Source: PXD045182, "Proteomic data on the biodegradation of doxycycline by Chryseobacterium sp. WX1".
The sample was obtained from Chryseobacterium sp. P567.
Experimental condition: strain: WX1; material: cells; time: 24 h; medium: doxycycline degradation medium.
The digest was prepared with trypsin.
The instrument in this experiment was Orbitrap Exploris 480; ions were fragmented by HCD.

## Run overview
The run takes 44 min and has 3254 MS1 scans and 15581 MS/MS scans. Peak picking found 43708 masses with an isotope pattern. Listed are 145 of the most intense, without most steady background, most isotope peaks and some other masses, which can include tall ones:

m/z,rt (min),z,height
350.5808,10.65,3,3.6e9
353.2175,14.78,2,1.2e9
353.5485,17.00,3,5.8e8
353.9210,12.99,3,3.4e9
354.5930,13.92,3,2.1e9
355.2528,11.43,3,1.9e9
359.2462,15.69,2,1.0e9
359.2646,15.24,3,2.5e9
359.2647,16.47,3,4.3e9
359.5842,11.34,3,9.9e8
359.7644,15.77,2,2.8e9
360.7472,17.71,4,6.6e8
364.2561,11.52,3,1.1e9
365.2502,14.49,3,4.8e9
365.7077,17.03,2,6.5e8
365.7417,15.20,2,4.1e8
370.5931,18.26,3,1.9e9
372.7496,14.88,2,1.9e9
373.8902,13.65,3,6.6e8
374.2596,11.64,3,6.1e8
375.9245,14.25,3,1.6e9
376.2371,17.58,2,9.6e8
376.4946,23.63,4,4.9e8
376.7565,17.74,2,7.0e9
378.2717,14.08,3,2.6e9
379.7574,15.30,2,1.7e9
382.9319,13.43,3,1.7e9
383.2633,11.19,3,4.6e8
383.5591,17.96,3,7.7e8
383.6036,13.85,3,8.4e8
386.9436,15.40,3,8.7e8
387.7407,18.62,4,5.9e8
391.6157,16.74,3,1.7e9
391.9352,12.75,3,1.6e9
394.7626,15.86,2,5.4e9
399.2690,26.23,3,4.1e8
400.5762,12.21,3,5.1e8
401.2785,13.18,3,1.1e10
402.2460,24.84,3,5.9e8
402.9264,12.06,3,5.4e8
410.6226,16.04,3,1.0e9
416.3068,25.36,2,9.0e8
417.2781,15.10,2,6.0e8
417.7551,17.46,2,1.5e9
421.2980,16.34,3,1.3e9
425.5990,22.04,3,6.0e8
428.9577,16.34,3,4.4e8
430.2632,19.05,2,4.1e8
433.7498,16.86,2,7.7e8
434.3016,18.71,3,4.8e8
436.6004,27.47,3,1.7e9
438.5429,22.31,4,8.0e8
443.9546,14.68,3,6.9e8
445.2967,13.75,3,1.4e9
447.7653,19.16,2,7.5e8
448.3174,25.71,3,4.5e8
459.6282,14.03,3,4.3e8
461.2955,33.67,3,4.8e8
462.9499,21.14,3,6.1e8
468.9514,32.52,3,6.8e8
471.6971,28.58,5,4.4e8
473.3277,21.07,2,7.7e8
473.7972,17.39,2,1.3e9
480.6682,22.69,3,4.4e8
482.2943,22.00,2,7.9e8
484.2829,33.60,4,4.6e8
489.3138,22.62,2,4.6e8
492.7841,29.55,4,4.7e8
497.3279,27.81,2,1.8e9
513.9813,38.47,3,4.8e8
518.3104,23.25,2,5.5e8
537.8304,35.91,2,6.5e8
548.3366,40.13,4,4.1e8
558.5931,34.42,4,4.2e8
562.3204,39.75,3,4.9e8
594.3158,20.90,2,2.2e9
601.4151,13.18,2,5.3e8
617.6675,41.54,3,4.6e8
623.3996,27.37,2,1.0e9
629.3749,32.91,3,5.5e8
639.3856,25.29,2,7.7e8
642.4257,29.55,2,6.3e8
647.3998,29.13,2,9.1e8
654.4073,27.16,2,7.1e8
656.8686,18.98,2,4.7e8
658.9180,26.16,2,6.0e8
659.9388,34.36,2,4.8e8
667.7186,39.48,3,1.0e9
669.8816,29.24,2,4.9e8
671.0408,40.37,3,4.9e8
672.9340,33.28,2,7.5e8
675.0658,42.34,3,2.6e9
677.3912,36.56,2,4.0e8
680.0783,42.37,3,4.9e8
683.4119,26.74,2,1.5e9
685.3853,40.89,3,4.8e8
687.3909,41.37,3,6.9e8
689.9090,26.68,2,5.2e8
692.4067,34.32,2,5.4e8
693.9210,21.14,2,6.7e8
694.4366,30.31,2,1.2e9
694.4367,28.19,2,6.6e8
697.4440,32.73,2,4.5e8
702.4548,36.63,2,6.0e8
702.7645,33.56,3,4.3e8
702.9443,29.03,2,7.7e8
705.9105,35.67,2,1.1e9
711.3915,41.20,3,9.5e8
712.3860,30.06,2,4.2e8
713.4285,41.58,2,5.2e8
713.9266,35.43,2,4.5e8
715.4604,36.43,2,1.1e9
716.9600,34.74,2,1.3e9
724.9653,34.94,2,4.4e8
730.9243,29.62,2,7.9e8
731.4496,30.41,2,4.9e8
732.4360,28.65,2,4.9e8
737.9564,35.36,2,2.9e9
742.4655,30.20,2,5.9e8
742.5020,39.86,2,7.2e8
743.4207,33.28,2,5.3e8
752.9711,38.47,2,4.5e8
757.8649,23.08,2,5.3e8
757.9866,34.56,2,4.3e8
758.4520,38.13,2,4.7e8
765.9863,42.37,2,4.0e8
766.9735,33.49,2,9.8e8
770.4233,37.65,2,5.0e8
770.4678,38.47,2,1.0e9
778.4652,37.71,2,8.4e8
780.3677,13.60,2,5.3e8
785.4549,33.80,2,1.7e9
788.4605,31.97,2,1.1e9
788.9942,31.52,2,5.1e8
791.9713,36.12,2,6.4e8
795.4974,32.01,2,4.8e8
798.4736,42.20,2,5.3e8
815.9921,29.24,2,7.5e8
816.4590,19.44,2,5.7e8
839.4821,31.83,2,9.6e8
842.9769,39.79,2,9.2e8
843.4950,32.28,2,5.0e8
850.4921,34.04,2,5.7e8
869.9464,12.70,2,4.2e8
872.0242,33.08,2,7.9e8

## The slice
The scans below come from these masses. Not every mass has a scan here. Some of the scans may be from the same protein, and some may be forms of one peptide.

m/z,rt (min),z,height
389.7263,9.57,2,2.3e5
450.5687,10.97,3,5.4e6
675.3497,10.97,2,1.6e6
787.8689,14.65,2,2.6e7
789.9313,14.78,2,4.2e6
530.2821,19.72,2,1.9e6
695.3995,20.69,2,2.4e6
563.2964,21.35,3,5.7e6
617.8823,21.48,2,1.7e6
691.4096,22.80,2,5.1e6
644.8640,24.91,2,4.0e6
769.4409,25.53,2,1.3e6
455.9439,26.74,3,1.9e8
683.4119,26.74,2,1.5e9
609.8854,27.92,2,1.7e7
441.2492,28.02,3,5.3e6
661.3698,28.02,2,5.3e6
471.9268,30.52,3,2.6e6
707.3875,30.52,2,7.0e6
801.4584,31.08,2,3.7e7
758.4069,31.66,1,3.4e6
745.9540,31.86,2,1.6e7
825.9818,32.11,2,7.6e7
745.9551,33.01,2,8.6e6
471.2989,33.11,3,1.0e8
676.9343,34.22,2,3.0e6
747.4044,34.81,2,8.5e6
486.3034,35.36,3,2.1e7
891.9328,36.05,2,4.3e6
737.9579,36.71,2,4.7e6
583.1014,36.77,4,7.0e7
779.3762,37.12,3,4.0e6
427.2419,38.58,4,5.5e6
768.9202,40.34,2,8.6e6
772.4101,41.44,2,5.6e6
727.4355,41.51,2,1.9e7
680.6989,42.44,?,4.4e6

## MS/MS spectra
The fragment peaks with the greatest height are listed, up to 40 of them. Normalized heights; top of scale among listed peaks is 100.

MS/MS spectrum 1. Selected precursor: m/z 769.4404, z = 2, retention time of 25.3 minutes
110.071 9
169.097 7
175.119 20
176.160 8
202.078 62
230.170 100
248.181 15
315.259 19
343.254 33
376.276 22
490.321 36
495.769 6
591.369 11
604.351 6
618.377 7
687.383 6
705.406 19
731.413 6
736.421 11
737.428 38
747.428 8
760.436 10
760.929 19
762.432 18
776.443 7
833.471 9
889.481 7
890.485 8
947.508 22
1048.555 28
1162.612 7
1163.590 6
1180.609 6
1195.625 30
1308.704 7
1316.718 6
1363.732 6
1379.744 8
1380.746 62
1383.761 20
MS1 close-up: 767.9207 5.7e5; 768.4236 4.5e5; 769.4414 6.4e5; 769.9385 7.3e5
Explained peaks: 376.276 = y1 +K[+229.1629] | 618.377 = y3 +QN | 705.406 = y4 +S | 776.443 = y5 +A | 890.485 = y6 +N | 947.508 = y7 +G | 1195.625 = y9 +FT | 343.254 = b1 +[+229.1629]-L | 490.321 = b2 +F | 591.369 = b3 +T | 762.432 = b5 +GN | 833.471 = b6 +A | 1048.555 = b8 +SQ | 1162.612 = b9 +N | 315.259 = a1 | 760.436 = p-H2O^2 | 760.929 = p-NH3^2 | 230.170 = cleaved tag
Candidate: [+229.1629]-LFTGNASQNK[+229.1629] (confidence 0.99)
Source protein: Peptidoglycan glycosyltransferase (EU348_18195, A0A411DRK9, Chryseobacterium indologenes)

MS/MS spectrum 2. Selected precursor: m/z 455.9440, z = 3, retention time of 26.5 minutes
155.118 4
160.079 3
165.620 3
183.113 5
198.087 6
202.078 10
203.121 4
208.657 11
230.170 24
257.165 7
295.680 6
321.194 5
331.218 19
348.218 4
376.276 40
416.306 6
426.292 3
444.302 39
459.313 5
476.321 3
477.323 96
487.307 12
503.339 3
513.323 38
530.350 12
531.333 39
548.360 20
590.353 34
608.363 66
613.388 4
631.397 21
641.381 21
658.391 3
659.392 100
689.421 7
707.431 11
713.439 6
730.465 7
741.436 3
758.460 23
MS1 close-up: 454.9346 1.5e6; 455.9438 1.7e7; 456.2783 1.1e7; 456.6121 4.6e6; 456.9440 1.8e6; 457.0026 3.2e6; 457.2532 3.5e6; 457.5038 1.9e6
Explained peaks: 376.276 = y1 +K[+229.1629] | 477.323 = y2 +T | 608.363 = y3 +M | 707.431 = y4 +V | 331.218 = b1 +[+229.1629]-T | 444.302 = b2 +I | 531.333 = b3 +S | 659.392 = b4 +Q | 758.460 = b5 +V | 459.313 = y2-H2O | 590.353 = y3-H2O | 295.680 = y3-H2O^2 | 689.421 = y4-H2O | 426.292 = b2-H2O | 513.323 = b3-H2O | 641.381 = b4-H2O | 741.436 = b5-NH3 | 416.306 = a2 | 503.339 = a3 | 631.397 = a4 | 730.465 = a5 | 230.170 = cleaved tag
Candidate: [+229.1629]-TISQVMTK[+229.1629] (confidence 0.99)
Source protein: CBS domain-containing protein (EU348_01205, A0A411DHM5, Chryseobacterium indologenes)

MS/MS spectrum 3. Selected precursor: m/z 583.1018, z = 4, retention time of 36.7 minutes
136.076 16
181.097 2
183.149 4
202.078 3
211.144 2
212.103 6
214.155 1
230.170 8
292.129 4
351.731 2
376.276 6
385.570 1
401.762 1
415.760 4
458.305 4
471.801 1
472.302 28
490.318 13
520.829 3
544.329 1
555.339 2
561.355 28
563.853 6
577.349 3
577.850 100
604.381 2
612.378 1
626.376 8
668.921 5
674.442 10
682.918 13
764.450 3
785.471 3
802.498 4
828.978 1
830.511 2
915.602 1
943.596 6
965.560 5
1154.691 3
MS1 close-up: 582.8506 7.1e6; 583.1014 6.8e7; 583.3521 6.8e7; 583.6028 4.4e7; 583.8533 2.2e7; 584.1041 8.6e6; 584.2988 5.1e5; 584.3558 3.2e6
Explained peaks: 376.276 = y1 +K[+229.1629] | 490.318 = y2 +N | 561.355 = y3 +A | 674.442 = y4 +I | 802.498 = y5 +Q | 965.560 = y6 +Y | 351.731 = b2^2 +[+229.1629]-K[+229.1629]D | 830.511 = b4 +GA | 415.760 = b4^2 | 943.596 = b5 +L | 472.302 = b5^2 | 520.829 = b6^2 +P | 1154.691 = b7 +N | 577.850 = b7^2 | 626.376 = b8^2 +P | 682.918 = b9^2 +L | 764.450 = b10^2 +Y | 544.329 = y3-NH3 | 785.471 = y5-NH3 | 915.602 = a5 | 183.149 = int. LP-CO | 211.144 = int. LP | 212.103 = int. PN | 292.129 = int. YQ | 136.076 = Y immonium | 230.170 = cleaved tag
Candidate: [+229.1629]-K[+229.1629]DGALPNPLYQIANK[+229.1629] (confidence 0.99)
Source protein: IucA/IucC family siderophore biosynthesis protein (EU348_10535, A0A411DMM2, Chryseobacterium indologenes)

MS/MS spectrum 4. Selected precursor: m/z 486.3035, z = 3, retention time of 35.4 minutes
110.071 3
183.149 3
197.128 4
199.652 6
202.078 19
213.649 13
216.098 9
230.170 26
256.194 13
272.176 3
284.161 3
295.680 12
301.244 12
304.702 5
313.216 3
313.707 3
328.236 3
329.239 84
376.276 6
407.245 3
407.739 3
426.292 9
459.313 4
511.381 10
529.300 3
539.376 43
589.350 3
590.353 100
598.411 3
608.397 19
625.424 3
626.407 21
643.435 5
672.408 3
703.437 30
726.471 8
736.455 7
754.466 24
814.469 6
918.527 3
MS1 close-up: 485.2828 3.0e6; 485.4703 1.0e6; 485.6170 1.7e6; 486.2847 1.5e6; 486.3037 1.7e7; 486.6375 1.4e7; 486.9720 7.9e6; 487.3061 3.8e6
Explained peaks: 376.276 = y1 +K[+229.1629] | 459.313 = y2 +T[-18.0106] | 590.353 = y3 +M | 295.680 = y3^2 | 703.437 = y4 +I | 918.527 = y6 +SQ | 329.239 = b1 +[+229.1629]-V | 426.292 = b2 +P | 539.376 = b3 +I | 626.407 = b4 +S | 754.466 = b5 +Q | 814.469 = y5-NH3 | 407.245 = y5-H2O^2 | 407.739 = y5-NH3^2 | 608.397 = b4-H2O | 736.455 = b5-H2O | 301.244 = a1 | 511.381 = a3 | 598.411 = a4 | 726.471 = a5 | 216.098 = int. SQ | 230.170 = cleaved tag
Candidate: [+229.1629]-VPISQIMT[-18.0106]K[+229.1629] (confidence 0.90)
Source protein: CBS domain-containing protein (EU348_01205, A0A411DHM5, Chryseobacterium indologenes)

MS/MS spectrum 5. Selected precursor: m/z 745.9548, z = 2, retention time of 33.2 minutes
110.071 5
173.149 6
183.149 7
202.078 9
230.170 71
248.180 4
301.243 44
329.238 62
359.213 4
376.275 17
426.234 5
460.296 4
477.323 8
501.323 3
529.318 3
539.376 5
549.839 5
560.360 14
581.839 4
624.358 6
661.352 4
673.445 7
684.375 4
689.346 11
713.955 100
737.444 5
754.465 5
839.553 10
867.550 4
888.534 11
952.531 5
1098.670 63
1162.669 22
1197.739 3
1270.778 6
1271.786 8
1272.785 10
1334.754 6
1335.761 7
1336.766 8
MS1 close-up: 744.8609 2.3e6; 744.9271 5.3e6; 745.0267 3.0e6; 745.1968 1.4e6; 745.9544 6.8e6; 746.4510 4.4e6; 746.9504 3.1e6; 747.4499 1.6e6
Against scan 4, the neutral mass is about 34.01 Da heavier. Shared peaks include scan 4's b1, b3, b5 and y1. Shifted by that mass: scan 4's y3 to 624.358, y4 to 737.444, y6 to 952.531.
Explained peaks: 376.275 = y1 +K[+229.1629] | 477.323 = y2 +T | 624.358 = y3 +M[+15.9949] | 737.444 = y4 +I | 952.531 = y6 +SQ | 1162.669 = y8 +PI | 581.839 = y8^2 | 329.238 = b1 +[+229.1629]-V | 539.376 = b3 +PI | 754.465 = b5 +SQ | 867.550 = b6 +I | 460.296 = y2-NH3 | 560.360 = y3-CH4SO | 673.445 = y4-CH4SO | 888.534 = y6-CH4SO | 1098.670 = y8-CH4SO | 549.839 = y8-CH4SO^2 | 301.243 = a1 | 839.553 = a6 | 713.955 = p-CH4SO^2 | 426.234 = int. PISQ | 230.170 = cleaved tag
Candidate: [+229.1629]-VPISQIM[+15.9949]TK[+229.1629] (confidence 0.99)
Source protein: CBS domain-containing protein (EU348_01205, A0A411DHM5, Chryseobacterium indologenes)

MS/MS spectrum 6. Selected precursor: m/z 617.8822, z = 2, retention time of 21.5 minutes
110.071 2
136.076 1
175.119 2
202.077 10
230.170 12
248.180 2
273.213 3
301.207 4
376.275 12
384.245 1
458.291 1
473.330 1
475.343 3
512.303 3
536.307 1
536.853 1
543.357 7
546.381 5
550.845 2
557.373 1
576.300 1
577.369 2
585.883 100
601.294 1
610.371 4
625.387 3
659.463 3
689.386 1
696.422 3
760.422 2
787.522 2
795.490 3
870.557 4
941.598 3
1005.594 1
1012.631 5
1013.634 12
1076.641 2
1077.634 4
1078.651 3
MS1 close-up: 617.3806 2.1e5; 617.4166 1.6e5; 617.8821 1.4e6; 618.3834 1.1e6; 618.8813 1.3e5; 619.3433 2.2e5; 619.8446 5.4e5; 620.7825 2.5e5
Explained peaks: 376.275 = y1 +K[+229.1629] | 475.343 = y2 +V | 546.381 = y3 +A | 659.463 = y4 +L | 787.522 = y5 +Q | 301.207 = b1 +[+229.1629]-A | 576.300 = b3 +M[+15.9949]Q | 689.386 = b4 +L | 760.422 = b5 +A | 870.557 = y6-CH4SO | 384.245 = b2-CH4SO | 512.303 = b3-CH4SO | 625.387 = b4-CH4SO | 696.422 = b5-CH4SO | 795.490 = b6-CH4SO | 273.213 = a1 | 585.883 = p-CH4SO^2 | 230.170 = cleaved tag
Candidate: [+229.1629]-AM[+15.9949]QLAVK[+229.1629] (confidence 0.99)
Source protein: 3-oxoacyl-[acyl-carrier-protein] synthase 2 (fabF, A0A411DRI8, Chryseobacterium indologenes)

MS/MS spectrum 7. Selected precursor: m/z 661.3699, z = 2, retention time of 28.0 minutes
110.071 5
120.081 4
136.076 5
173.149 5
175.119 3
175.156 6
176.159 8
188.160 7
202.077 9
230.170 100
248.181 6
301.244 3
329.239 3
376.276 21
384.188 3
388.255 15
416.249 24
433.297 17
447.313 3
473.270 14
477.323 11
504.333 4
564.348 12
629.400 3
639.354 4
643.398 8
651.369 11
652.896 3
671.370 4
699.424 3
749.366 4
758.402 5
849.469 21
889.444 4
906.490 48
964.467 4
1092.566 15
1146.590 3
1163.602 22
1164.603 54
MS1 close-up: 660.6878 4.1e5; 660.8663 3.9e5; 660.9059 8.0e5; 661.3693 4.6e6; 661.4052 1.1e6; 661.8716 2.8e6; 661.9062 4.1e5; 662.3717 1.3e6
Explained peaks: 376.276 = y1 +K[+229.1629] | 433.297 = y2 +G | 651.369 = y4 +SM | 849.469 = y6 +PT | 906.490 = y7 +G | 416.249 = b1 +[+229.1629]-W | 473.270 = b2 +G | 671.370 = b4 +PT | 758.402 = b5 +S | 889.444 = b6 +M | 388.255 = a1 | 230.170 = cleaved tag
Candidate: [+229.1629]-WGPTSMGK[+229.1629] (confidence 0.99)
Source protein: Murein L,D-transpeptidase (EG352_21040, A0AAD1DXA1, Chryseobacterium indologenes)

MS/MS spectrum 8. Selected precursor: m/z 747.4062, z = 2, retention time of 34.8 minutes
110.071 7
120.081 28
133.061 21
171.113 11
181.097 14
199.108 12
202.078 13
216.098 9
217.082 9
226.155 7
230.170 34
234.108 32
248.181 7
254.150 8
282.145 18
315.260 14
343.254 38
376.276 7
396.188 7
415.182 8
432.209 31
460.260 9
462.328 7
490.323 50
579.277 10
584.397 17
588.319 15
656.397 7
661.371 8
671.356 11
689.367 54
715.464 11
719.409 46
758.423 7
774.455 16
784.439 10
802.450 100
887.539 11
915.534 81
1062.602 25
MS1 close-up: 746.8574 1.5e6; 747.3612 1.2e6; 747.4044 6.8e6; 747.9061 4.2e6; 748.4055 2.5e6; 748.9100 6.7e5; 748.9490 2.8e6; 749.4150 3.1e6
Explained peaks: 133.061 = y1 +N | 234.108 = y2 +T | 432.209 = y4 +PT | 579.277 = y5 +F | 460.260 = b2 +[+229.1629]-TE | 588.319 = b3 +Q | 689.367 = b4 +T | 802.450 = b5 +L | 915.534 = b6 +I | 1062.602 = b7 +F | 216.098 = y2-H2O | 217.082 = y2-NH3 | 415.182 = y4-NH3 | 671.356 = b4-H2O | 784.439 = b5-H2O | 661.371 = a4 | 774.455 = a5 | 887.539 = a6 | 171.113 = int. PT-CO | 181.097 = int. PT-H2O | 199.108 = int. PT | 120.081 = F immonium | 230.170 = cleaved tag
Candidate: [+229.1629]-TEQTLIFPTTN (confidence 0.99)
Source protein: T9SS type A sorting domain-containing protein (EU348_12555, A0A411DNM8, Chryseobacterium indologenes)

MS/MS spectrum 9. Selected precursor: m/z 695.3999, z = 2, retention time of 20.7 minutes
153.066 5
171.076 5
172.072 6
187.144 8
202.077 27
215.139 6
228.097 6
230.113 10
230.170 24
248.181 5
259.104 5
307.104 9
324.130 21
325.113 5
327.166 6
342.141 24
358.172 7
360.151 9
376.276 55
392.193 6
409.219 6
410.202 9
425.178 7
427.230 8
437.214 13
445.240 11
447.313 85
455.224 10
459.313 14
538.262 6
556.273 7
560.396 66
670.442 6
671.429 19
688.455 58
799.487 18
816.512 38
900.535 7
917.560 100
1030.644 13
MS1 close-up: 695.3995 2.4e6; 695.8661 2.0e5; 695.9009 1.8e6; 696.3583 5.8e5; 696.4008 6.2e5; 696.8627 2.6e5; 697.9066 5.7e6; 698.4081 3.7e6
Explained peaks: 376.276 = y1 +K[+229.1629] | 447.313 = y2 +A | 560.396 = y3 +L | 688.455 = y4 +Q | 816.512 = y5 +Q | 917.560 = y6 +T | 1030.644 = y7 +I | 172.072 = b3 +GGG | 259.104 = b4 +S | 360.151 = b5 +T | 670.442 = y4-H2O | 671.429 = y4-NH3 | 799.487 = y5-NH3 | 900.535 = y6-NH3 | 342.141 = b5-H2O | 455.224 = b6-H2O | 556.273 = b7-H2O | 187.144 = int. TI-CO | 215.139 = int. TI | 230.113 = int. TQ | 358.172 = int. TQQ | 230.170 = cleaved tag
Candidate: GGGSTITQQLAK[+229.1629] (confidence 0.99)
Source protein: Peptidoglycan glycosyltransferase (EU348_18195, A0A411DRK9, Chryseobacterium indologenes)

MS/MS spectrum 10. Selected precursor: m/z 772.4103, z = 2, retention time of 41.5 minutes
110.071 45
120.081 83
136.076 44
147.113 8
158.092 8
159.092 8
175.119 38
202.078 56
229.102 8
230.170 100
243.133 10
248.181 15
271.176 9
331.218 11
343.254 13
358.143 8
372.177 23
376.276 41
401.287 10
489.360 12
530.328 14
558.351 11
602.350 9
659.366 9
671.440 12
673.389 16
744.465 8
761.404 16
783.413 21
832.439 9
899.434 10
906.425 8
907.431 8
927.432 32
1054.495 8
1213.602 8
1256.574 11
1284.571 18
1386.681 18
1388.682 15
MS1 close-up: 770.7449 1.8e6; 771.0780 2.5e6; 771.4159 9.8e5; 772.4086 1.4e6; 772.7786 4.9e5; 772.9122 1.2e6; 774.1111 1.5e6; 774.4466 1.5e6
Explained peaks: 175.119 = y1 +R | 783.413 = y6 | 1213.602 = y10 | 331.218 = b1 +[+229.1629]-T | 761.404 = b5 | 832.439 = b6 +A | 158.092 = y1-NH3 | 271.176 = y2-NH3 | 120.081 = F immonium | 136.076 = Y immonium | 230.170 = cleaved tag
Candidate: [+229.1629]-TALMDAFNYIR (confidence 0.70)
Source protein: 3-oxoacyl-[acyl-carrier-protein] synthase 2 (fabF, A0A411DRI8, Chryseobacterium indologenes), if the peptide is right

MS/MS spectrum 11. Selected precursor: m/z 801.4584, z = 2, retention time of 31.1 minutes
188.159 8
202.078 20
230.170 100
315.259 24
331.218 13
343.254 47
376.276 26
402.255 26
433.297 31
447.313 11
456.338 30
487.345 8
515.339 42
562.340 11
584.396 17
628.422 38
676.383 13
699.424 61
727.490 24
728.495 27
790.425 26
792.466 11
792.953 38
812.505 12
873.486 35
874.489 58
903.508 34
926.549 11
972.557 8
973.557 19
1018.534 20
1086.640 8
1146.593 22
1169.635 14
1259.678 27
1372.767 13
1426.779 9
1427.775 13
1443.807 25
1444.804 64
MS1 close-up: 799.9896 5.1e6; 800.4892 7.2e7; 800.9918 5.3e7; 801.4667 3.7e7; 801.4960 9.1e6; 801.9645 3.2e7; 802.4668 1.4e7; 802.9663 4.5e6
Explained peaks: 376.276 = y1 +K[+229.1629] | 433.297 = y2 +G | 562.340 = y3 +E | 676.383 = y4 +N | 790.425 = y5 +N | 903.508 = y6 +I | 1018.534 = y7 +D | 1146.593 = y8 +Q | 1259.678 = y9 +L | 343.254 = b1 +[+229.1629]-L | 456.338 = b2 +L | 584.396 = b3 +Q | 699.424 = b4 +D | 812.505 = b5 +I | 926.549 = b6 +N | 1169.635 = b8 +NE | 315.259 = a1 | 792.466 = p-H2O^2 | 792.953 = p-NH3^2 | 230.170 = cleaved tag
Candidate: [+229.1629]-LLQDINNEGK[+229.1629] (confidence 0.90)
Source protein: ATP-binding cassette domain-containing protein (EU348_05160, A0A411DJR6, Chryseobacterium indologenes)

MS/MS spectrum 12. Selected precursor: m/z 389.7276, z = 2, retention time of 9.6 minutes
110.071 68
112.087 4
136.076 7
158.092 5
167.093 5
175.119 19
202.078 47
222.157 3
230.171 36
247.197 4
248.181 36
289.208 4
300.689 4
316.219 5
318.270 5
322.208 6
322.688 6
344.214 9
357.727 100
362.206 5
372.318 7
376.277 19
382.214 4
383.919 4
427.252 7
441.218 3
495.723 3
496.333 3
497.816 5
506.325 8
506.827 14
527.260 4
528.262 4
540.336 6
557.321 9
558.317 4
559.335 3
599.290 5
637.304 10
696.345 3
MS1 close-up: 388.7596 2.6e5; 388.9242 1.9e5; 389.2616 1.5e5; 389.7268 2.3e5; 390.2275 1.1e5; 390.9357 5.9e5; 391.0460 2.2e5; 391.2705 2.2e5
Explained peaks: none made
Candidate: unknown

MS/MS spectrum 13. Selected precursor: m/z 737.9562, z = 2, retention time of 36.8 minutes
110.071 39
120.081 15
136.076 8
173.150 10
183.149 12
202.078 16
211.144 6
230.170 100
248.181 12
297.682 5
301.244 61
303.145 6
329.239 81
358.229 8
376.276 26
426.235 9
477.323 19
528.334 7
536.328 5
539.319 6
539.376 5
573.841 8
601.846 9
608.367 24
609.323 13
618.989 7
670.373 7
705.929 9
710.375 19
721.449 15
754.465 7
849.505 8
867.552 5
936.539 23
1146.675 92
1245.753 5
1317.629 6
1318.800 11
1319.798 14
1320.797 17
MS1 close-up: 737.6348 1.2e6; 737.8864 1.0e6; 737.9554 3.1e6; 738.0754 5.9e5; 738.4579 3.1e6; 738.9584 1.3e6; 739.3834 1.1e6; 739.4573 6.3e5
Relative to scan 5, the neutral mass is about 16.00 Da lighter. The peaks in common include scan 5's b1, b3, b5, b6, y1 and y2. Moved by the same mass, divided by the ion's charge: scan 5's y3 to 608.367, y4 to 721.449, y6 to 936.539, y8 to 1146.675, y8^2 to 573.841.
Explained peaks: 376.276 = y1 +K[+229.1629] | 477.323 = y2 +T | 608.367 = y3 +M | 721.449 = y4 +I | 849.505 = y5 +Q | 936.539 = y6 +S | 1146.675 = y8 +PI | 573.841 = y8^2 | 329.239 = b1 +[+229.1629]-V | 539.376 = b3 +PI | 754.465 = b5 +SQ | 867.552 = b6 +I | 301.244 = a1 | 183.149 = int. PI-CO | 211.144 = int. PI | 426.235 = int. PISQ | 539.319 = int. PISQI | 230.170 = cleaved tag
Candidate: [+229.1629]-VPISQIMTK[+229.1629] (confidence 0.99)
Source protein: CBS domain-containing protein (EU348_01205, A0A411DHM5, Chryseobacterium indologenes)

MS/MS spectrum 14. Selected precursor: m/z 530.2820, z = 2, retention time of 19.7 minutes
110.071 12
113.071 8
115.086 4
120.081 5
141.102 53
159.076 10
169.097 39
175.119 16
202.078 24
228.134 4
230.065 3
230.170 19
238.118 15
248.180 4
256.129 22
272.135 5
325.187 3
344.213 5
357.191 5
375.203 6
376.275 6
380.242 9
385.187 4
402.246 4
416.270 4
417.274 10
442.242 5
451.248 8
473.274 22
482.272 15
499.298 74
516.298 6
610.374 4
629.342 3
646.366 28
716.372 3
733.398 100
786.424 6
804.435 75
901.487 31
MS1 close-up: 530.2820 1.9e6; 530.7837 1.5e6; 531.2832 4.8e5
Explained peaks: 175.119 = y1 +R | 402.246 = y3 +LN | 499.298 = y4 +P | 646.366 = y5 +F | 733.398 = y6 +S | 804.435 = y7 +A | 901.487 = y8 +P | 451.248 = y8^2 | 159.076 = b2 +GT | 256.129 = b3 +P | 272.135 = y2-NH3 | 482.272 = y4-NH3 | 629.342 = y5-NH3 | 716.372 = y6-NH3 | 786.424 = y7-H2O | 442.242 = y8-H2O^2 | 238.118 = b3-H2O | 228.134 = a3 | 141.102 = int. PA-CO | 169.097 = int. PA | 325.187 = int. PLN | 120.081 = F immonium
Candidate: GTPASFPLNR (confidence 0.99)
Source protein: Peptidyl-prolyl cis-trans isomerase (EU348_14730, A0A411DPS7, Chryseobacterium indologenes)

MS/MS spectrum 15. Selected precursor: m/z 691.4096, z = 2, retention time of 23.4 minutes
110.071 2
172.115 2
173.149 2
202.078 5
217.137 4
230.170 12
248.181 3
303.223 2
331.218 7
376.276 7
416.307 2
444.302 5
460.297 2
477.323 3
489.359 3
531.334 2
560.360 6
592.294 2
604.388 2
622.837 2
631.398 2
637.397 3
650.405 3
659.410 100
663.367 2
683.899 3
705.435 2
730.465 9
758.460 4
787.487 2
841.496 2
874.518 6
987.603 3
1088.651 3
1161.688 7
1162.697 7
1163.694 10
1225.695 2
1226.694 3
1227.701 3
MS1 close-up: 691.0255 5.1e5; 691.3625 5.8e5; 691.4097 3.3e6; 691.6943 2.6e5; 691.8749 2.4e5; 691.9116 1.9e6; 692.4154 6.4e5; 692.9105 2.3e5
Against scan 2, the neutral mass is about 15.99 Da heavier. Shared peaks include scan 2's b1, b2, b3, b5, y1 and y2.
Explained peaks: 376.276 = y1 +K[+229.1629] | 477.323 = y2 +T | 331.218 = b1 +[+229.1629]-T | 444.302 = b2 +I | 531.334 = b3 +S | 758.460 = b5 +QV | 460.297 = y2-NH3 | 560.360 = y3-CH4SO | 787.487 = y5-CH4SO | 874.518 = y6-CH4SO | 987.603 = y7-CH4SO | 841.496 = b6-CH4SO | 303.223 = a1 | 416.307 = a2 | 730.465 = a5 | 659.410 = p-CH4SO^2 | 230.170 = cleaved tag
Candidate: [+229.1629]-TISQVM[+15.9949]TK[+229.1629] (confidence 0.85)
Source protein: CBS domain-containing protein (EU348_01205, A0A411DHM5, Chryseobacterium indologenes)

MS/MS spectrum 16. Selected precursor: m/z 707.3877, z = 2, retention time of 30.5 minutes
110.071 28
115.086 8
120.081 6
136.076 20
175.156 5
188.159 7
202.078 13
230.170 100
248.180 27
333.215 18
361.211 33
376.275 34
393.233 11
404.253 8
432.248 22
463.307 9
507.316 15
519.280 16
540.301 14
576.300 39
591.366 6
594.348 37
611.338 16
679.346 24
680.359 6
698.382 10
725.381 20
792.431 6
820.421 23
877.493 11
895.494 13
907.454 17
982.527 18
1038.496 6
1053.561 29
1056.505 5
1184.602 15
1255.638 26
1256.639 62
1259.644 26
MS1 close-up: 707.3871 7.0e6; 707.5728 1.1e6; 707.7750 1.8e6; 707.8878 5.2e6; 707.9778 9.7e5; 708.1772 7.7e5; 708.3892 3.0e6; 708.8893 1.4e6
Explained peaks: 376.275 = y1 +K[+229.1629] | 507.316 = y2 +M | 594.348 = y3 +S | 895.494 = y6 +GMI | 982.527 = y7 +S | 1053.561 = y8 +A | 361.211 = b1 +[+229.1629]-M | 432.248 = b2 +A | 519.280 = b3 +S | 576.300 = b4 +G | 820.421 = b6 +MI | 907.454 = b7 +S | 1038.496 = b8 +M | 333.215 = a1 | 404.253 = a2 | 792.431 = a6 | 698.382 = p-H2O^2 | 230.170 = cleaved tag
Candidate: [+229.1629]-MASGMISMK[+229.1629] (confidence 0.99)
Source protein: 3-oxoacyl-[acyl-carrier-protein] synthase 2 (fabF, A0A411DRI8, Chryseobacterium indologenes)

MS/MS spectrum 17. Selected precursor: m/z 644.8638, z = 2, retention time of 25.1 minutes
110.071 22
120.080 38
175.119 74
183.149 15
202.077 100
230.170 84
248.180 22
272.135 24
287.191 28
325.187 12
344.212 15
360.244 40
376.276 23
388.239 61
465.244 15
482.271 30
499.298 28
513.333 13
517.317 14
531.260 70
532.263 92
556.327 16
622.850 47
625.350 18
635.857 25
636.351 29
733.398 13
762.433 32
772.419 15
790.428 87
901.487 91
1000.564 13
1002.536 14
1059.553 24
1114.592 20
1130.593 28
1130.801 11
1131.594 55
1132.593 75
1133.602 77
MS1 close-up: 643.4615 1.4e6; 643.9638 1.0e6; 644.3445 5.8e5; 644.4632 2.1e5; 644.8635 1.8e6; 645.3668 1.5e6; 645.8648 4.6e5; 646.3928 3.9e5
Relative to scan 14, the neutral mass is about 229.16 Da heavier. Shared peaks include scan 14's y1, y4, y6 and y8. Moved by the same mass: that scan's b2 to 388.239.
Explained peaks: 175.119 = y1 +R | 499.298 = y4 +PLN | 733.398 = y6 +SF | 901.487 = y8 +PA | 1002.536 = y9 +T | 287.191 = b1 +[+229.1629]-G | 388.239 = b2 +T | 556.327 = b4 +PA | 790.428 = b6 +SF | 1000.564 = b8 +PL | 272.135 = y2-NH3 | 482.271 = y4-NH3 | 625.350 = b5-H2O | 772.419 = b6-H2O | 360.244 = a2 | 762.433 = a6 | 635.857 = p-H2O^2 | 636.351 = p-NH3^2 | 325.187 = int. PLN | 120.080 = F immonium | 230.170 = cleaved tag
Candidate: [+229.1629]-GTPASFPLNR (confidence 0.99)
Source protein: Peptidyl-prolyl cis-trans isomerase (EU348_14730, A0A411DPS7, Chryseobacterium indologenes)

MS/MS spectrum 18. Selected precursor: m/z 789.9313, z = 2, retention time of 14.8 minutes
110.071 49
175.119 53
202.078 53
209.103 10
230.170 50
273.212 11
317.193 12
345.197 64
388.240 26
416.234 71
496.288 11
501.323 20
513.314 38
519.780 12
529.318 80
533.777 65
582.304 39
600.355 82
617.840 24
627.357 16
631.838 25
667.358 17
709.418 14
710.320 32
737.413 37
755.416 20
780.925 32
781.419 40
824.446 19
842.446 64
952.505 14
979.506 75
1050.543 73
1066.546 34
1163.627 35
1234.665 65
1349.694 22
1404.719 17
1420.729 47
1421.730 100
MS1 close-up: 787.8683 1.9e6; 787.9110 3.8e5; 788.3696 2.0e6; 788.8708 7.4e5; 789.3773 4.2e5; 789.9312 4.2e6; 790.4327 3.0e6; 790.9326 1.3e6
Explained peaks: 175.119 = y1 +R | 317.193 = y3 +AA | 513.314 = y5 +PV | 627.357 = y6 +N | 755.416 = y7 +Q | 842.446 = y8 +S | 979.506 = y9 +H | 1050.543 = y10 +A | 1163.627 = y11 +L | 1234.665 = y12 +A | 617.840 = y12^2 | 345.197 = b1 +[+229.1629]-D | 416.234 = b2 +A | 529.318 = b3 +L | 600.355 = b4 +A | 737.413 = b5 +H | 824.446 = b6 +S | 952.505 = b7 +Q | 1066.546 = b8 +N | 533.777 = b8^2 | 582.304 = b9^2 +P | 631.838 = b10^2 +V | 667.358 = b11^2 +A | 496.288 = y5-NH3 | 388.240 = a2 | 501.323 = a3 | 709.418 = a5 | 780.925 = p-H2O^2 | 781.419 = p-NH3^2 | 209.103 = int. AH | 110.071 = H immonium | 230.170 = cleaved tag
Candidate: [+229.1629]-DALAHSQNPVAAR (confidence 0.99)
Source protein: Peptidoglycan glycosyltransferase (EU348_18195, A0A411DRK9, Chryseobacterium indologenes)

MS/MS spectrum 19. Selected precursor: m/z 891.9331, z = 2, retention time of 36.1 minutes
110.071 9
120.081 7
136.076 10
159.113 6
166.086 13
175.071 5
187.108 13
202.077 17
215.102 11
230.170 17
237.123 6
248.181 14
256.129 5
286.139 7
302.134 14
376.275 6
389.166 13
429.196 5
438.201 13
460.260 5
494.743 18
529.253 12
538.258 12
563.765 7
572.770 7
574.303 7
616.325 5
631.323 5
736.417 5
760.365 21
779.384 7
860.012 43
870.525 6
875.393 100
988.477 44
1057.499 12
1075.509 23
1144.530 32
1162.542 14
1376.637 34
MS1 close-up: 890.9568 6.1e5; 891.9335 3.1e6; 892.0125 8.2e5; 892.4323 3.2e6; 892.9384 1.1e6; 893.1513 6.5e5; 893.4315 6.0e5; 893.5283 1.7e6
Explained peaks: 166.086 = y1 +F | 237.123 = y2 +A | 460.260 = b2 +[+229.1629]-TE | 574.303 = b3 +N | 631.323 = b4 +G | 760.365 = b5 +E | 875.393 = b6 +D | 988.477 = b7 +L | 1075.509 = b8 +S | 1162.542 = b9 +S | 1376.637 = b11 +VD | 1057.499 = b8-H2O | 1144.530 = b9-H2O | 159.113 = int. SV-CO | 175.071 = int. SS | 187.108 = int. SV | 215.102 = int. VD | 286.139 = int. DVA | 302.134 = int. SVD | 389.166 = int. SSVD | 120.081 = F immonium | 230.170 = cleaved tag
Candidate: [+229.1629]-TENGEDLSSVDVAAF (confidence 0.99)
Source protein: IucA/IucC family siderophore biosynthesis protein (EU348_10535, A0A411DMM2, Chryseobacterium indologenes)

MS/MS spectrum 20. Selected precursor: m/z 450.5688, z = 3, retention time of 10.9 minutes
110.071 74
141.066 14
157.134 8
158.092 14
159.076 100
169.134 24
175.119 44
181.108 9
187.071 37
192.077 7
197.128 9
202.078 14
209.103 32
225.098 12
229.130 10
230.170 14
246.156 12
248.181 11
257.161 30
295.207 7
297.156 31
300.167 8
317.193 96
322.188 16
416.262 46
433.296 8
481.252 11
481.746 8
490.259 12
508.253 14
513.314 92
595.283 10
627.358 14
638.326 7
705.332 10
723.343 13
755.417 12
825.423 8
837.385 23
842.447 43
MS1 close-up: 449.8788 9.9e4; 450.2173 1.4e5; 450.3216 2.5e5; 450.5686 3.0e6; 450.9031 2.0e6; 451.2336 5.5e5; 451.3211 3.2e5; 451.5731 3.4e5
Relative to scan 18, the neutral mass is about 229.16 Da lighter. Shared peaks include that scan's y1, y3, y5, y6, y7 and y8. Shifted by that mass: that scan's b2 to 187.071, b5 to 508.253, b6 to 595.283, b7 to 723.343, b8 to 837.385.
Explained peaks: 175.119 = y1 +R | 246.156 = y2 +A | 317.193 = y3 +A | 416.262 = y4 +V | 513.314 = y5 +P | 257.161 = y5^2 | 627.358 = y6 +N | 755.417 = y7 +Q | 842.447 = y8 +S | 490.259 = y9^2 +H | 187.071 = b2 +DA | 508.253 = b5 +LAH | 595.283 = b6 +S | 723.343 = b7 +Q | 837.385 = b8 +N | 158.092 = y1-NH3 | 229.130 = y2-NH3 | 300.167 = y3-NH3 | 825.423 = y8-NH3 | 481.252 = y9-H2O^2 | 481.746 = y9-NH3^2 | 705.332 = b7-H2O | 159.076 = a2 | 169.134 = int. PV-CO | 181.108 = int. AH-CO | 197.128 = int. PV | 209.103 = int. AH | 225.098 = int. HS | 322.188 = int. LAH | 110.071 = H immonium
Candidate: DALAHSQNPVAAR (confidence 0.99)
Source protein: Peptidoglycan glycosyltransferase (EU348_18195, A0A411DRK9, Chryseobacterium indologenes)

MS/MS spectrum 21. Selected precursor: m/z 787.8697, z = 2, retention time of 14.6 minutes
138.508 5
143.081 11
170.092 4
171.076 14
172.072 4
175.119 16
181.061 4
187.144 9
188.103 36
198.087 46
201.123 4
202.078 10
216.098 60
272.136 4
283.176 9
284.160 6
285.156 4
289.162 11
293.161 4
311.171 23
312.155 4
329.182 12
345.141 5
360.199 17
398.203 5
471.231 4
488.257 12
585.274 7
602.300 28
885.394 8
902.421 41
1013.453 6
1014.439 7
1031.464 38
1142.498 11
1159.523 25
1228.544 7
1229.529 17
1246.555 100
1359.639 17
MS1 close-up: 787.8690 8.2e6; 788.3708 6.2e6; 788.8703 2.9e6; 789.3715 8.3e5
Explained peaks: 175.119 = y1 +R | 289.162 = y2 +N | 360.199 = y3 +A | 488.257 = y4 +Q | 602.300 = y5 +N | 902.421 = y7 +NW | 1031.464 = y8 +E | 1159.523 = y9 +Q | 1246.555 = y10 +S | 1359.639 = y11 +I | 216.098 = b2 +NT | 329.182 = b3 +I | 272.136 = y2-NH3 | 471.231 = y4-NH3 | 585.274 = y5-NH3 | 885.394 = y7-NH3 | 1013.453 = y8-H2O | 1014.439 = y8-NH3 | 1142.498 = y9-NH3 | 1228.544 = y10-H2O | 1229.529 = y10-NH3 | 198.087 = b2-H2O | 311.171 = b3-H2O | 312.155 = b3-NH3 | 398.203 = b4-H2O | 188.103 = a2 | 201.123 = int. IS | 345.141 = int. SQE
Candidate: NTISQENWNQANR (confidence 0.99)
Source protein: IucA/IucC family siderophore biosynthesis protein (EU348_10535, A0A411DMM2, Chryseobacterium indologenes)

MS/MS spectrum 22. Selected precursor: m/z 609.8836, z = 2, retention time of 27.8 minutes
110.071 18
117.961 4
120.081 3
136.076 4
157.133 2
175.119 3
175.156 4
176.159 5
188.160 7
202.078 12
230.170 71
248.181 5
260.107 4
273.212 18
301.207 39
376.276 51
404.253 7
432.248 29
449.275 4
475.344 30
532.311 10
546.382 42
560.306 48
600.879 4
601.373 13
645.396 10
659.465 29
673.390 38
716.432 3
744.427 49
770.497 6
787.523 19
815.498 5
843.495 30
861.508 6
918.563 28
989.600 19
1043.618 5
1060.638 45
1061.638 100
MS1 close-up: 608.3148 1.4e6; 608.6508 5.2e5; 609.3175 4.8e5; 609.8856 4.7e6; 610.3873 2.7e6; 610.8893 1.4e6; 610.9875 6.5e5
Relative to scan 6, the neutral mass is about 16.00 Da lighter. The peaks in common include scan 6's b1, y1, y2, y3, y4 and y5. Shifted by that mass: scan 6's b3 to 560.306, b4 to 673.390, b5 to 744.427.
Explained peaks: 376.276 = y1 +K[+229.1629] | 475.344 = y2 +V | 546.382 = y3 +A | 659.465 = y4 +L | 787.523 = y5 +Q | 918.563 = y6 +M | 301.207 = b1 +[+229.1629]-A | 432.248 = b2 +M | 560.306 = b3 +Q | 673.390 = b4 +L | 744.427 = b5 +A | 843.495 = b6 +V | 770.497 = y5-NH3 | 273.212 = a1 | 404.253 = a2 | 532.311 = a3 | 645.396 = a4 | 716.432 = a5 | 815.498 = a6 | 600.879 = p-H2O^2 | 601.373 = p-NH3^2 | 260.107 = int. MQ | 230.170 = cleaved tag
Candidate: [+229.1629]-AMQLAVK[+229.1629] (confidence 0.99)
Source protein: 3-oxoacyl-[acyl-carrier-protein] synthase 2 (fabF, A0A411DRI8, Chryseobacterium indologenes)

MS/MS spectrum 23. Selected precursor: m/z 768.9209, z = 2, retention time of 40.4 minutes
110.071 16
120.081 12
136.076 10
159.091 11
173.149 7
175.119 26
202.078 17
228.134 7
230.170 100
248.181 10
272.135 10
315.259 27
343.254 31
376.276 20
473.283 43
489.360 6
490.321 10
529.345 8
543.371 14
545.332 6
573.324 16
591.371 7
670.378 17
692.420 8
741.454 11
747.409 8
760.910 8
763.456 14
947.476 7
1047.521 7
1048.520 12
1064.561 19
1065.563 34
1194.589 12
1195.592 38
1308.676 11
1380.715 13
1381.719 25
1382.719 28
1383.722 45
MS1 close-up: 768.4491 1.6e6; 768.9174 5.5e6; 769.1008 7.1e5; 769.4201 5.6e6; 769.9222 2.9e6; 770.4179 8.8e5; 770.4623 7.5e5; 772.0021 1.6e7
Explained peaks: 175.119 = y1 +R | 473.283 = y4 +IAN | 1047.521 = y9 | 1194.589 = y10 +F | 343.254 = b1 +[+229.1629]-I | 490.321 = b2 +F | 591.371 = b3 +T | 692.420 = b4 +T | 763.456 = b5 +A | 1064.561 = b7 +WD | 272.135 = y2-NH3 | 315.259 = a1 | 120.081 = F immonium | 159.091 = W immonium | 230.170 = cleaved tag
Candidate: [+229.1629]-IFTTAWDIANR (confidence 0.99)
Source protein: M28 family peptidase (EU348_21680, A0A411DTE9, Chryseobacterium indologenes)

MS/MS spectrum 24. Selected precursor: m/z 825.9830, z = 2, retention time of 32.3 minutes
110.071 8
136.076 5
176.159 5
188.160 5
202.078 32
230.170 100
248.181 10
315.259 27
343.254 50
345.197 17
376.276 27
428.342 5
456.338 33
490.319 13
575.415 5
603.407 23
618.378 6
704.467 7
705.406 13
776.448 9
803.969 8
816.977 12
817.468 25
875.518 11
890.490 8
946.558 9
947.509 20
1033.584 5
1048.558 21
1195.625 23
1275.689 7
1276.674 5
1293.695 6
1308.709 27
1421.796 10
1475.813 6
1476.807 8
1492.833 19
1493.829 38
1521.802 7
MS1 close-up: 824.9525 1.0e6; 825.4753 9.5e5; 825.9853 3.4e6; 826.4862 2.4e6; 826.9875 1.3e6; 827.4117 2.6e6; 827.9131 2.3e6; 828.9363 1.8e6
Compared with scan 1, the neutral mass is about 113.09 Da heavier. The peaks in common include scan 1's b1, y1, y3, y4, y5, y6, y7 and y9. Shifted by that mass: that scan's b2 to 603.407 (b3 here), b5 to 875.518 (b6 here), b6 to 946.558 (b7 here), b9 to 1275.689 (b10 here).
Explained peaks: 376.276 = y1 +K[+229.1629] | 490.319 = y2 +N | 618.378 = y3 +Q | 705.406 = y4 +S | 776.448 = y5 +A | 890.490 = y6 +N | 947.509 = y7 +G | 1048.558 = y8 +T | 1195.625 = y9 +F | 1308.709 = y10 +L | 343.254 = b1 +[+229.1629]-L | 456.338 = b2 +L | 603.407 = b3 +F | 875.518 = b6 +TGN | 946.558 = b7 +A | 1033.584 = b8 +S | 1275.689 = b10 +QN | 315.259 = a1 | 428.342 = a2 | 575.415 = a3 | 816.977 = p-H2O^2 | 817.468 = p-NH3^2 | 230.170 = cleaved tag
Candidate: [+229.1629]-LLFTGNASQNK[+229.1629] (confidence 0.99)
Source protein: Peptidoglycan glycosyltransferase (EU348_18195, A0A411DRK9, Chryseobacterium indologenes)

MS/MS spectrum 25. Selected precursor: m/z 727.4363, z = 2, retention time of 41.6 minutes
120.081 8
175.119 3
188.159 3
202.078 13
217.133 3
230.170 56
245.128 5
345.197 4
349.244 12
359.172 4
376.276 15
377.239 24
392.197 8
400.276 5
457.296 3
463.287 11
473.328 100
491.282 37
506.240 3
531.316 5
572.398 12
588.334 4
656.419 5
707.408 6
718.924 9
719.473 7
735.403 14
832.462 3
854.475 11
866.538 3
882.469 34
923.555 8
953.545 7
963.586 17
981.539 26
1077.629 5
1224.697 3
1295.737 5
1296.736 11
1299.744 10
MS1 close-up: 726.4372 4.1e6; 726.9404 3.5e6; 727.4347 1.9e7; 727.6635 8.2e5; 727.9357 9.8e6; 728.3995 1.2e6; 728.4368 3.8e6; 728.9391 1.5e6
Explained peaks: 376.276 = y1 +K[+229.1629] | 473.328 = y2 +P | 572.398 = y3 +V | 866.538 = y5 +FF | 963.586 = y6 +P | 1077.629 = y7 +N | 377.239 = b1 +[+229.1629]-F | 491.282 = b2 +N | 588.334 = b3 +P | 735.403 = b4 +F | 882.469 = b5 +F | 981.539 = b6 +V | 349.244 = a1 | 463.287 = a2 | 707.408 = a4 | 854.475 = a5 | 953.545 = a6 | 718.924 = p-NH3^2 | 217.133 = int. PF-CO | 245.128 = int. PF | 359.172 = int. NPF | 392.197 = int. PFF | 506.240 = int. NPFF | 120.081 = F immonium | 230.170 = cleaved tag
Candidate: [+229.1629]-FNPFFVPK[+229.1629] (confidence 0.99)
Source protein: 3-oxoacyl-[acyl-carrier-protein] synthase 2 (fabF, A0A411DRI8, Chryseobacterium indologenes)

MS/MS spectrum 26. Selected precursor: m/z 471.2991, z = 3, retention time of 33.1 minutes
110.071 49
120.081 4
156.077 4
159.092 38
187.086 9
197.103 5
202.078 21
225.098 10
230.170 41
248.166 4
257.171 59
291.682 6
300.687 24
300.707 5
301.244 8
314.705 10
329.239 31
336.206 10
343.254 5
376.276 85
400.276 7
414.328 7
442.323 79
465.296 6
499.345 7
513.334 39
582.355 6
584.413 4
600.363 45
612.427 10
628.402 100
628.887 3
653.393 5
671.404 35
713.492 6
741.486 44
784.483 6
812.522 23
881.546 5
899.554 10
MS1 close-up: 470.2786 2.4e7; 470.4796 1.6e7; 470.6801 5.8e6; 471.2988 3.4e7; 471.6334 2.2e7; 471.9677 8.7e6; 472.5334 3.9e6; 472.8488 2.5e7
Explained peaks: 376.276 = y1 +K[+229.1629] | 513.334 = y2 +H | 257.171 = y2^2 | 600.363 = y3 +S | 300.687 = y3^2 | 671.404 = y4 +A | 336.206 = y4^2 | 784.483 = y5 +L | 329.239 = b1 +[+229.1629]-V | 442.323 = b2 +I | 628.402 = b3 +W | 741.486 = b4 +L | 812.522 = b5 +A | 899.554 = b6 +S | 582.355 = y3-H2O | 291.682 = y3-H2O^2 | 653.393 = y4-H2O | 881.546 = b6-H2O | 301.244 = a1 | 414.328 = a2 | 713.492 = a4 | 465.296 = p-H2O^3 | 197.103 = int. SH-CO | 225.098 = int. SH | 110.071 = H immonium | 159.092 = W immonium | 230.170 = cleaved tag
Candidate: [+229.1629]-VIWLASHK[+229.1629] (confidence 0.99)
Source protein: IucA/IucC family siderophore biosynthesis protein (EU348_10535, A0A411DMM2, Chryseobacterium indologenes)

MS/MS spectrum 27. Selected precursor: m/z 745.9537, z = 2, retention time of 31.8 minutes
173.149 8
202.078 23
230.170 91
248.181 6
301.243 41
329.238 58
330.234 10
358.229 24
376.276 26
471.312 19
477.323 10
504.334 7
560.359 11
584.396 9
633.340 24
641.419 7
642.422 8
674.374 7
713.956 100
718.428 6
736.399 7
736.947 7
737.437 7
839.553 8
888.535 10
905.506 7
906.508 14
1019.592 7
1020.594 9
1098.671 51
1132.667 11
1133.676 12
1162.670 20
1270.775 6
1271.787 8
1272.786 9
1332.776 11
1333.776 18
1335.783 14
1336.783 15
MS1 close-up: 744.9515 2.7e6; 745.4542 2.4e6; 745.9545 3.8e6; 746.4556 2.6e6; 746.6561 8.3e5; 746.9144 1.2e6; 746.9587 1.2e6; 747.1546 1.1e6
Same precursor as scan 5. Shared peaks include that scan's b1, y1, y2, y4 and y8.
Explained peaks: 376.276 = y1 +K[+229.1629] | 477.323 = y2 +T | 737.437 = y4 +IM[+15.9949] | 1162.670 = y8 | 329.238 = b1 +[+229.1629]-V | 560.359 = y3-CH4SO | 888.535 = y6-CH4SO | 1098.671 = y8-CH4SO | 301.243 = a1 | 713.956 = p-CH4SO^2 | 736.947 = p-H2O^2 | 230.170 = cleaved tag
Candidate: [+229.1629]-VPISQIM[+15.9949]TK[+229.1629] (confidence 0.98)
Source protein: CBS domain-containing protein (EU348_01205, A0A411DHM5, Chryseobacterium indologenes)

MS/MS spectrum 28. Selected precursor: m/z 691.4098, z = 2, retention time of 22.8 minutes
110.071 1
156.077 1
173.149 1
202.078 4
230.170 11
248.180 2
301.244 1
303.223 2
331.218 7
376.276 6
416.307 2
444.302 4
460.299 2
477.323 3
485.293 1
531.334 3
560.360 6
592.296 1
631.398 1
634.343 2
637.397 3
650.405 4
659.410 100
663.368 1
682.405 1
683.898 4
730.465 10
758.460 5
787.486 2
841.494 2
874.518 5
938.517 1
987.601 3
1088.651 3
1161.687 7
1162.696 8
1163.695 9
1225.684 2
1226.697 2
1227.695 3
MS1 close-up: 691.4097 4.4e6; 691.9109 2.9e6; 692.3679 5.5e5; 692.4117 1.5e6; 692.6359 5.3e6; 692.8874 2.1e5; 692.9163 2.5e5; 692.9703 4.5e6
Same precursor as scan 15. Shared peaks include scan 15's b1, b2, b3, b5, y1 and y2.
Explained peaks: 376.276 = y1 +K[+229.1629] | 477.323 = y2 +T | 938.517 = y6 | 331.218 = b1 +[+229.1629]-T | 444.302 = b2 +I | 531.334 = b3 +S | 758.460 = b5 +QV | 460.299 = y2-NH3 | 560.360 = y3-CH4SO | 787.486 = y5-CH4SO | 874.518 = y6-CH4SO | 987.601 = y7-CH4SO | 841.494 = b6-CH4SO | 303.223 = a1 | 416.307 = a2 | 730.465 = a5 | 659.410 = p-CH4SO^2 | 682.405 = p-H2O^2 | 230.170 = cleaved tag
Candidate: [+229.1629]-TISQVM[+15.9949]TK[+229.1629] (confidence 0.99)
Source protein: CBS domain-containing protein (EU348_01205, A0A411DHM5, Chryseobacterium indologenes)

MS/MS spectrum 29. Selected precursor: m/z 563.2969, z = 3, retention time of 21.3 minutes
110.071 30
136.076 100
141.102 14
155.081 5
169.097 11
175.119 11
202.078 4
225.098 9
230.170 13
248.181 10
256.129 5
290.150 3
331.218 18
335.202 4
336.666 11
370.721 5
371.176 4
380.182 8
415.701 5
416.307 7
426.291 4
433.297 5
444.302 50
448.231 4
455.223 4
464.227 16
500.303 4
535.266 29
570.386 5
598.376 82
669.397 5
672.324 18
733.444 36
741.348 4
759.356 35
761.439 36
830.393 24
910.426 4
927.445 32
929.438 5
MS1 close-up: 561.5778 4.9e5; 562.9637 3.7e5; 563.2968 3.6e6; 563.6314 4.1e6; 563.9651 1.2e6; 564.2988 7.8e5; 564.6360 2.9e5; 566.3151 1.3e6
Explained peaks: 175.119 = y1 +R | 448.231 = y3 +C[+57.0215]L | 535.266 = y4 +S | 672.324 = y5 +H | 336.666 = y5^2 | 759.356 = y6 +S | 380.182 = y6^2 | 830.393 = y7 +A | 415.701 = y7^2 | 927.445 = y8 +P | 464.227 = y8^2 | 331.218 = b1 +[+229.1629]-T | 444.302 = b2 +L | 598.376 = b4 +PG | 761.439 = b5 +Y | 741.348 = y6-H2O | 371.176 = y6-H2O^2 | 910.426 = y8-NH3 | 455.223 = y8-H2O^2 | 426.291 = b2-H2O | 416.307 = a2 | 733.444 = a5 | 141.102 = int. PA-CO | 155.081 = int. PG | 169.097 = int. PA | 225.098 = int. SH | 256.129 = int. PAS | 110.071 = H immonium | 136.076 = Y immonium | 230.170 = cleaved tag
Candidate: [+229.1629]-TLPGYPASHSC[+57.0215]LR (confidence 0.99)
Source protein: Murein L,D-transpeptidase (EG352_21040, A0AAD1DXA1, Chryseobacterium indologenes)

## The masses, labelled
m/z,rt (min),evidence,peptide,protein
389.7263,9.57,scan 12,unlabelled,-
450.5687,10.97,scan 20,DALAHSQNPVAAR,Peptidoglycan glycosyltransferase (A0A411DRK9)
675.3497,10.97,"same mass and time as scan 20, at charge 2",DALAHSQNPVAAR,Peptidoglycan glycosyltransferase (A0A411DRK9)
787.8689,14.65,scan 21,NTISQENWNQANR,IucA/IucC family siderophore biosynthesis protein (A0A411DMM2)
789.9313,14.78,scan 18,[+229.1629]-DALAHSQNPVAAR,Peptidoglycan glycosyltransferase (A0A411DRK9)
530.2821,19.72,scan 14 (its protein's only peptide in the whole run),GTPASFPLNR,Peptidyl-prolyl cis-trans isomerase (A0A411DPS7) (rests on one peptide)
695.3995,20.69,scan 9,GGGSTITQQLAK[+229.1629],Peptidoglycan glycosyltransferase (A0A411DRK9)
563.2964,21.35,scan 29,[+229.1629]-TLPGYPASHSC[+57.0215]LR,"Murein L,D-transpeptidase (A0AAD1DXA1)"
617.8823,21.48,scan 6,[+229.1629]-AM[+15.9949]QLAVK[+229.1629],fabF
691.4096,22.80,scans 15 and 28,[+229.1629]-TISQVM[+15.9949]TK[+229.1629],CBS domain-containing protein (A0A411DHM5)
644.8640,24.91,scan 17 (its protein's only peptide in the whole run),[+229.1629]-GTPASFPLNR,Peptidyl-prolyl cis-trans isomerase (A0A411DPS7) (rests on one peptide)
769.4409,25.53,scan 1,[+229.1629]-LFTGNASQNK[+229.1629],Peptidoglycan glycosyltransferase (A0A411DRK9)
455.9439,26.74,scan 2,[+229.1629]-TISQVMTK[+229.1629],CBS domain-containing protein (A0A411DHM5)
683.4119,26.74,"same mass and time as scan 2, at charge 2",[+229.1629]-TISQVMTK[+229.1629],CBS domain-containing protein (A0A411DHM5)
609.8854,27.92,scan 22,[+229.1629]-AMQLAVK[+229.1629],fabF
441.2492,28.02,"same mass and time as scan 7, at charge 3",[+229.1629]-WGPTSMGK[+229.1629],"Murein L,D-transpeptidase (A0AAD1DXA1)"
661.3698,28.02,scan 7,[+229.1629]-WGPTSMGK[+229.1629],"Murein L,D-transpeptidase (A0AAD1DXA1)"
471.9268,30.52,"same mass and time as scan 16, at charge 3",[+229.1629]-MASGMISMK[+229.1629],fabF
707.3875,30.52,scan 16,[+229.1629]-MASGMISMK[+229.1629],fabF
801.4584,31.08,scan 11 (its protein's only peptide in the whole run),[+229.1629]-LLQDINNEGK[+229.1629],ATP-binding cassette domain-containing protein (A0A411DJR6) (rests on one peptide)
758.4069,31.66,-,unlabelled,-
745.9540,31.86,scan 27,[+229.1629]-VPISQIM[+15.9949]TK[+229.1629],CBS domain-containing protein (A0A411DHM5)
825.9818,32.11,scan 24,[+229.1629]-LLFTGNASQNK[+229.1629],Peptidoglycan glycosyltransferase (A0A411DRK9)
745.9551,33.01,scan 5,[+229.1629]-VPISQIM[+15.9949]TK[+229.1629],CBS domain-containing protein (A0A411DHM5)
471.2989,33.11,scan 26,[+229.1629]-VIWLASHK[+229.1629],IucA/IucC family siderophore biosynthesis protein (A0A411DMM2)
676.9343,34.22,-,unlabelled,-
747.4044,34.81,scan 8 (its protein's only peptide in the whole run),[+229.1629]-TEQTLIFPTTN,T9SS type A sorting domain-containing protein (A0A411DNM8) (rests on one peptide)
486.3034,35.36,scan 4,[+229.1629]-VPISQIMT[-18.0106]K[+229.1629],CBS domain-containing protein (A0A411DHM5)
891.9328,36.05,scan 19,[+229.1629]-TENGEDLSSVDVAAF,IucA/IucC family siderophore biosynthesis protein (A0A411DMM2)
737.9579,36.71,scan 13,[+229.1629]-VPISQIMTK[+229.1629],CBS domain-containing protein (A0A411DHM5)
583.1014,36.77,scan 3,[+229.1629]-K[+229.1629]DGALPNPLYQIANK[+229.1629],IucA/IucC family siderophore biosynthesis protein (A0A411DMM2)
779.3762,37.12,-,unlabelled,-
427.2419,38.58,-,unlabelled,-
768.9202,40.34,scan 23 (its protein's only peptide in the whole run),[+229.1629]-IFTTAWDIANR,M28 family peptidase (A0A411DTE9) (rests on one peptide)
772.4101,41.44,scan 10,[+229.1629]-TALMDAFNYIR (uncertain),"fabF, if the peptide is right"
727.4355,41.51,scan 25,[+229.1629]-FNPFFVPK[+229.1629],fabF
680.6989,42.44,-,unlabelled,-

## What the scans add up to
- Scans 1, 9, 18, 20 and 24: 4 peptides of Peptidoglycan glycosyltransferase (EU348_18195, A0A411DRK9, Chryseobacterium indologenes). These scans cover residues 139-161 and 521-533 of its 792 residues.
- Scans 2, 4, 5, 13, 15, 27 and 28: 2 peptides of CBS domain-containing protein (EU348_01205, A0A411DHM5, Chryseobacterium indologenes). These scans cover residues 5-13 and 84-91 of its 142 residues.
- Scans 3, 19, 21 and 26: 4 peptides of IucA/IucC family siderophore biosynthesis protein (EU348_10535, A0A411DMM2, Chryseobacterium indologenes). These scans cover residues 7-19, 83-97, 185-192 and 583-597 of its 603 residues.
- Scans 6, 16, 22 and 25: 3 peptides of 3-oxoacyl-[acyl-carrier-protein] synthase 2 (fabF, A0A411DRI8, Chryseobacterium indologenes). These scans cover residues 129-136, 141-149 and 282-288 of its 413 residues. Scan 10 may belong here too.
- Scans 7 and 29: 2 peptides of Murein L,D-transpeptidase (EG352_21040, A0AAD1DXA1, Chryseobacterium indologenes). These scans cover residues 172-179 and 226-238 of its 346 residues.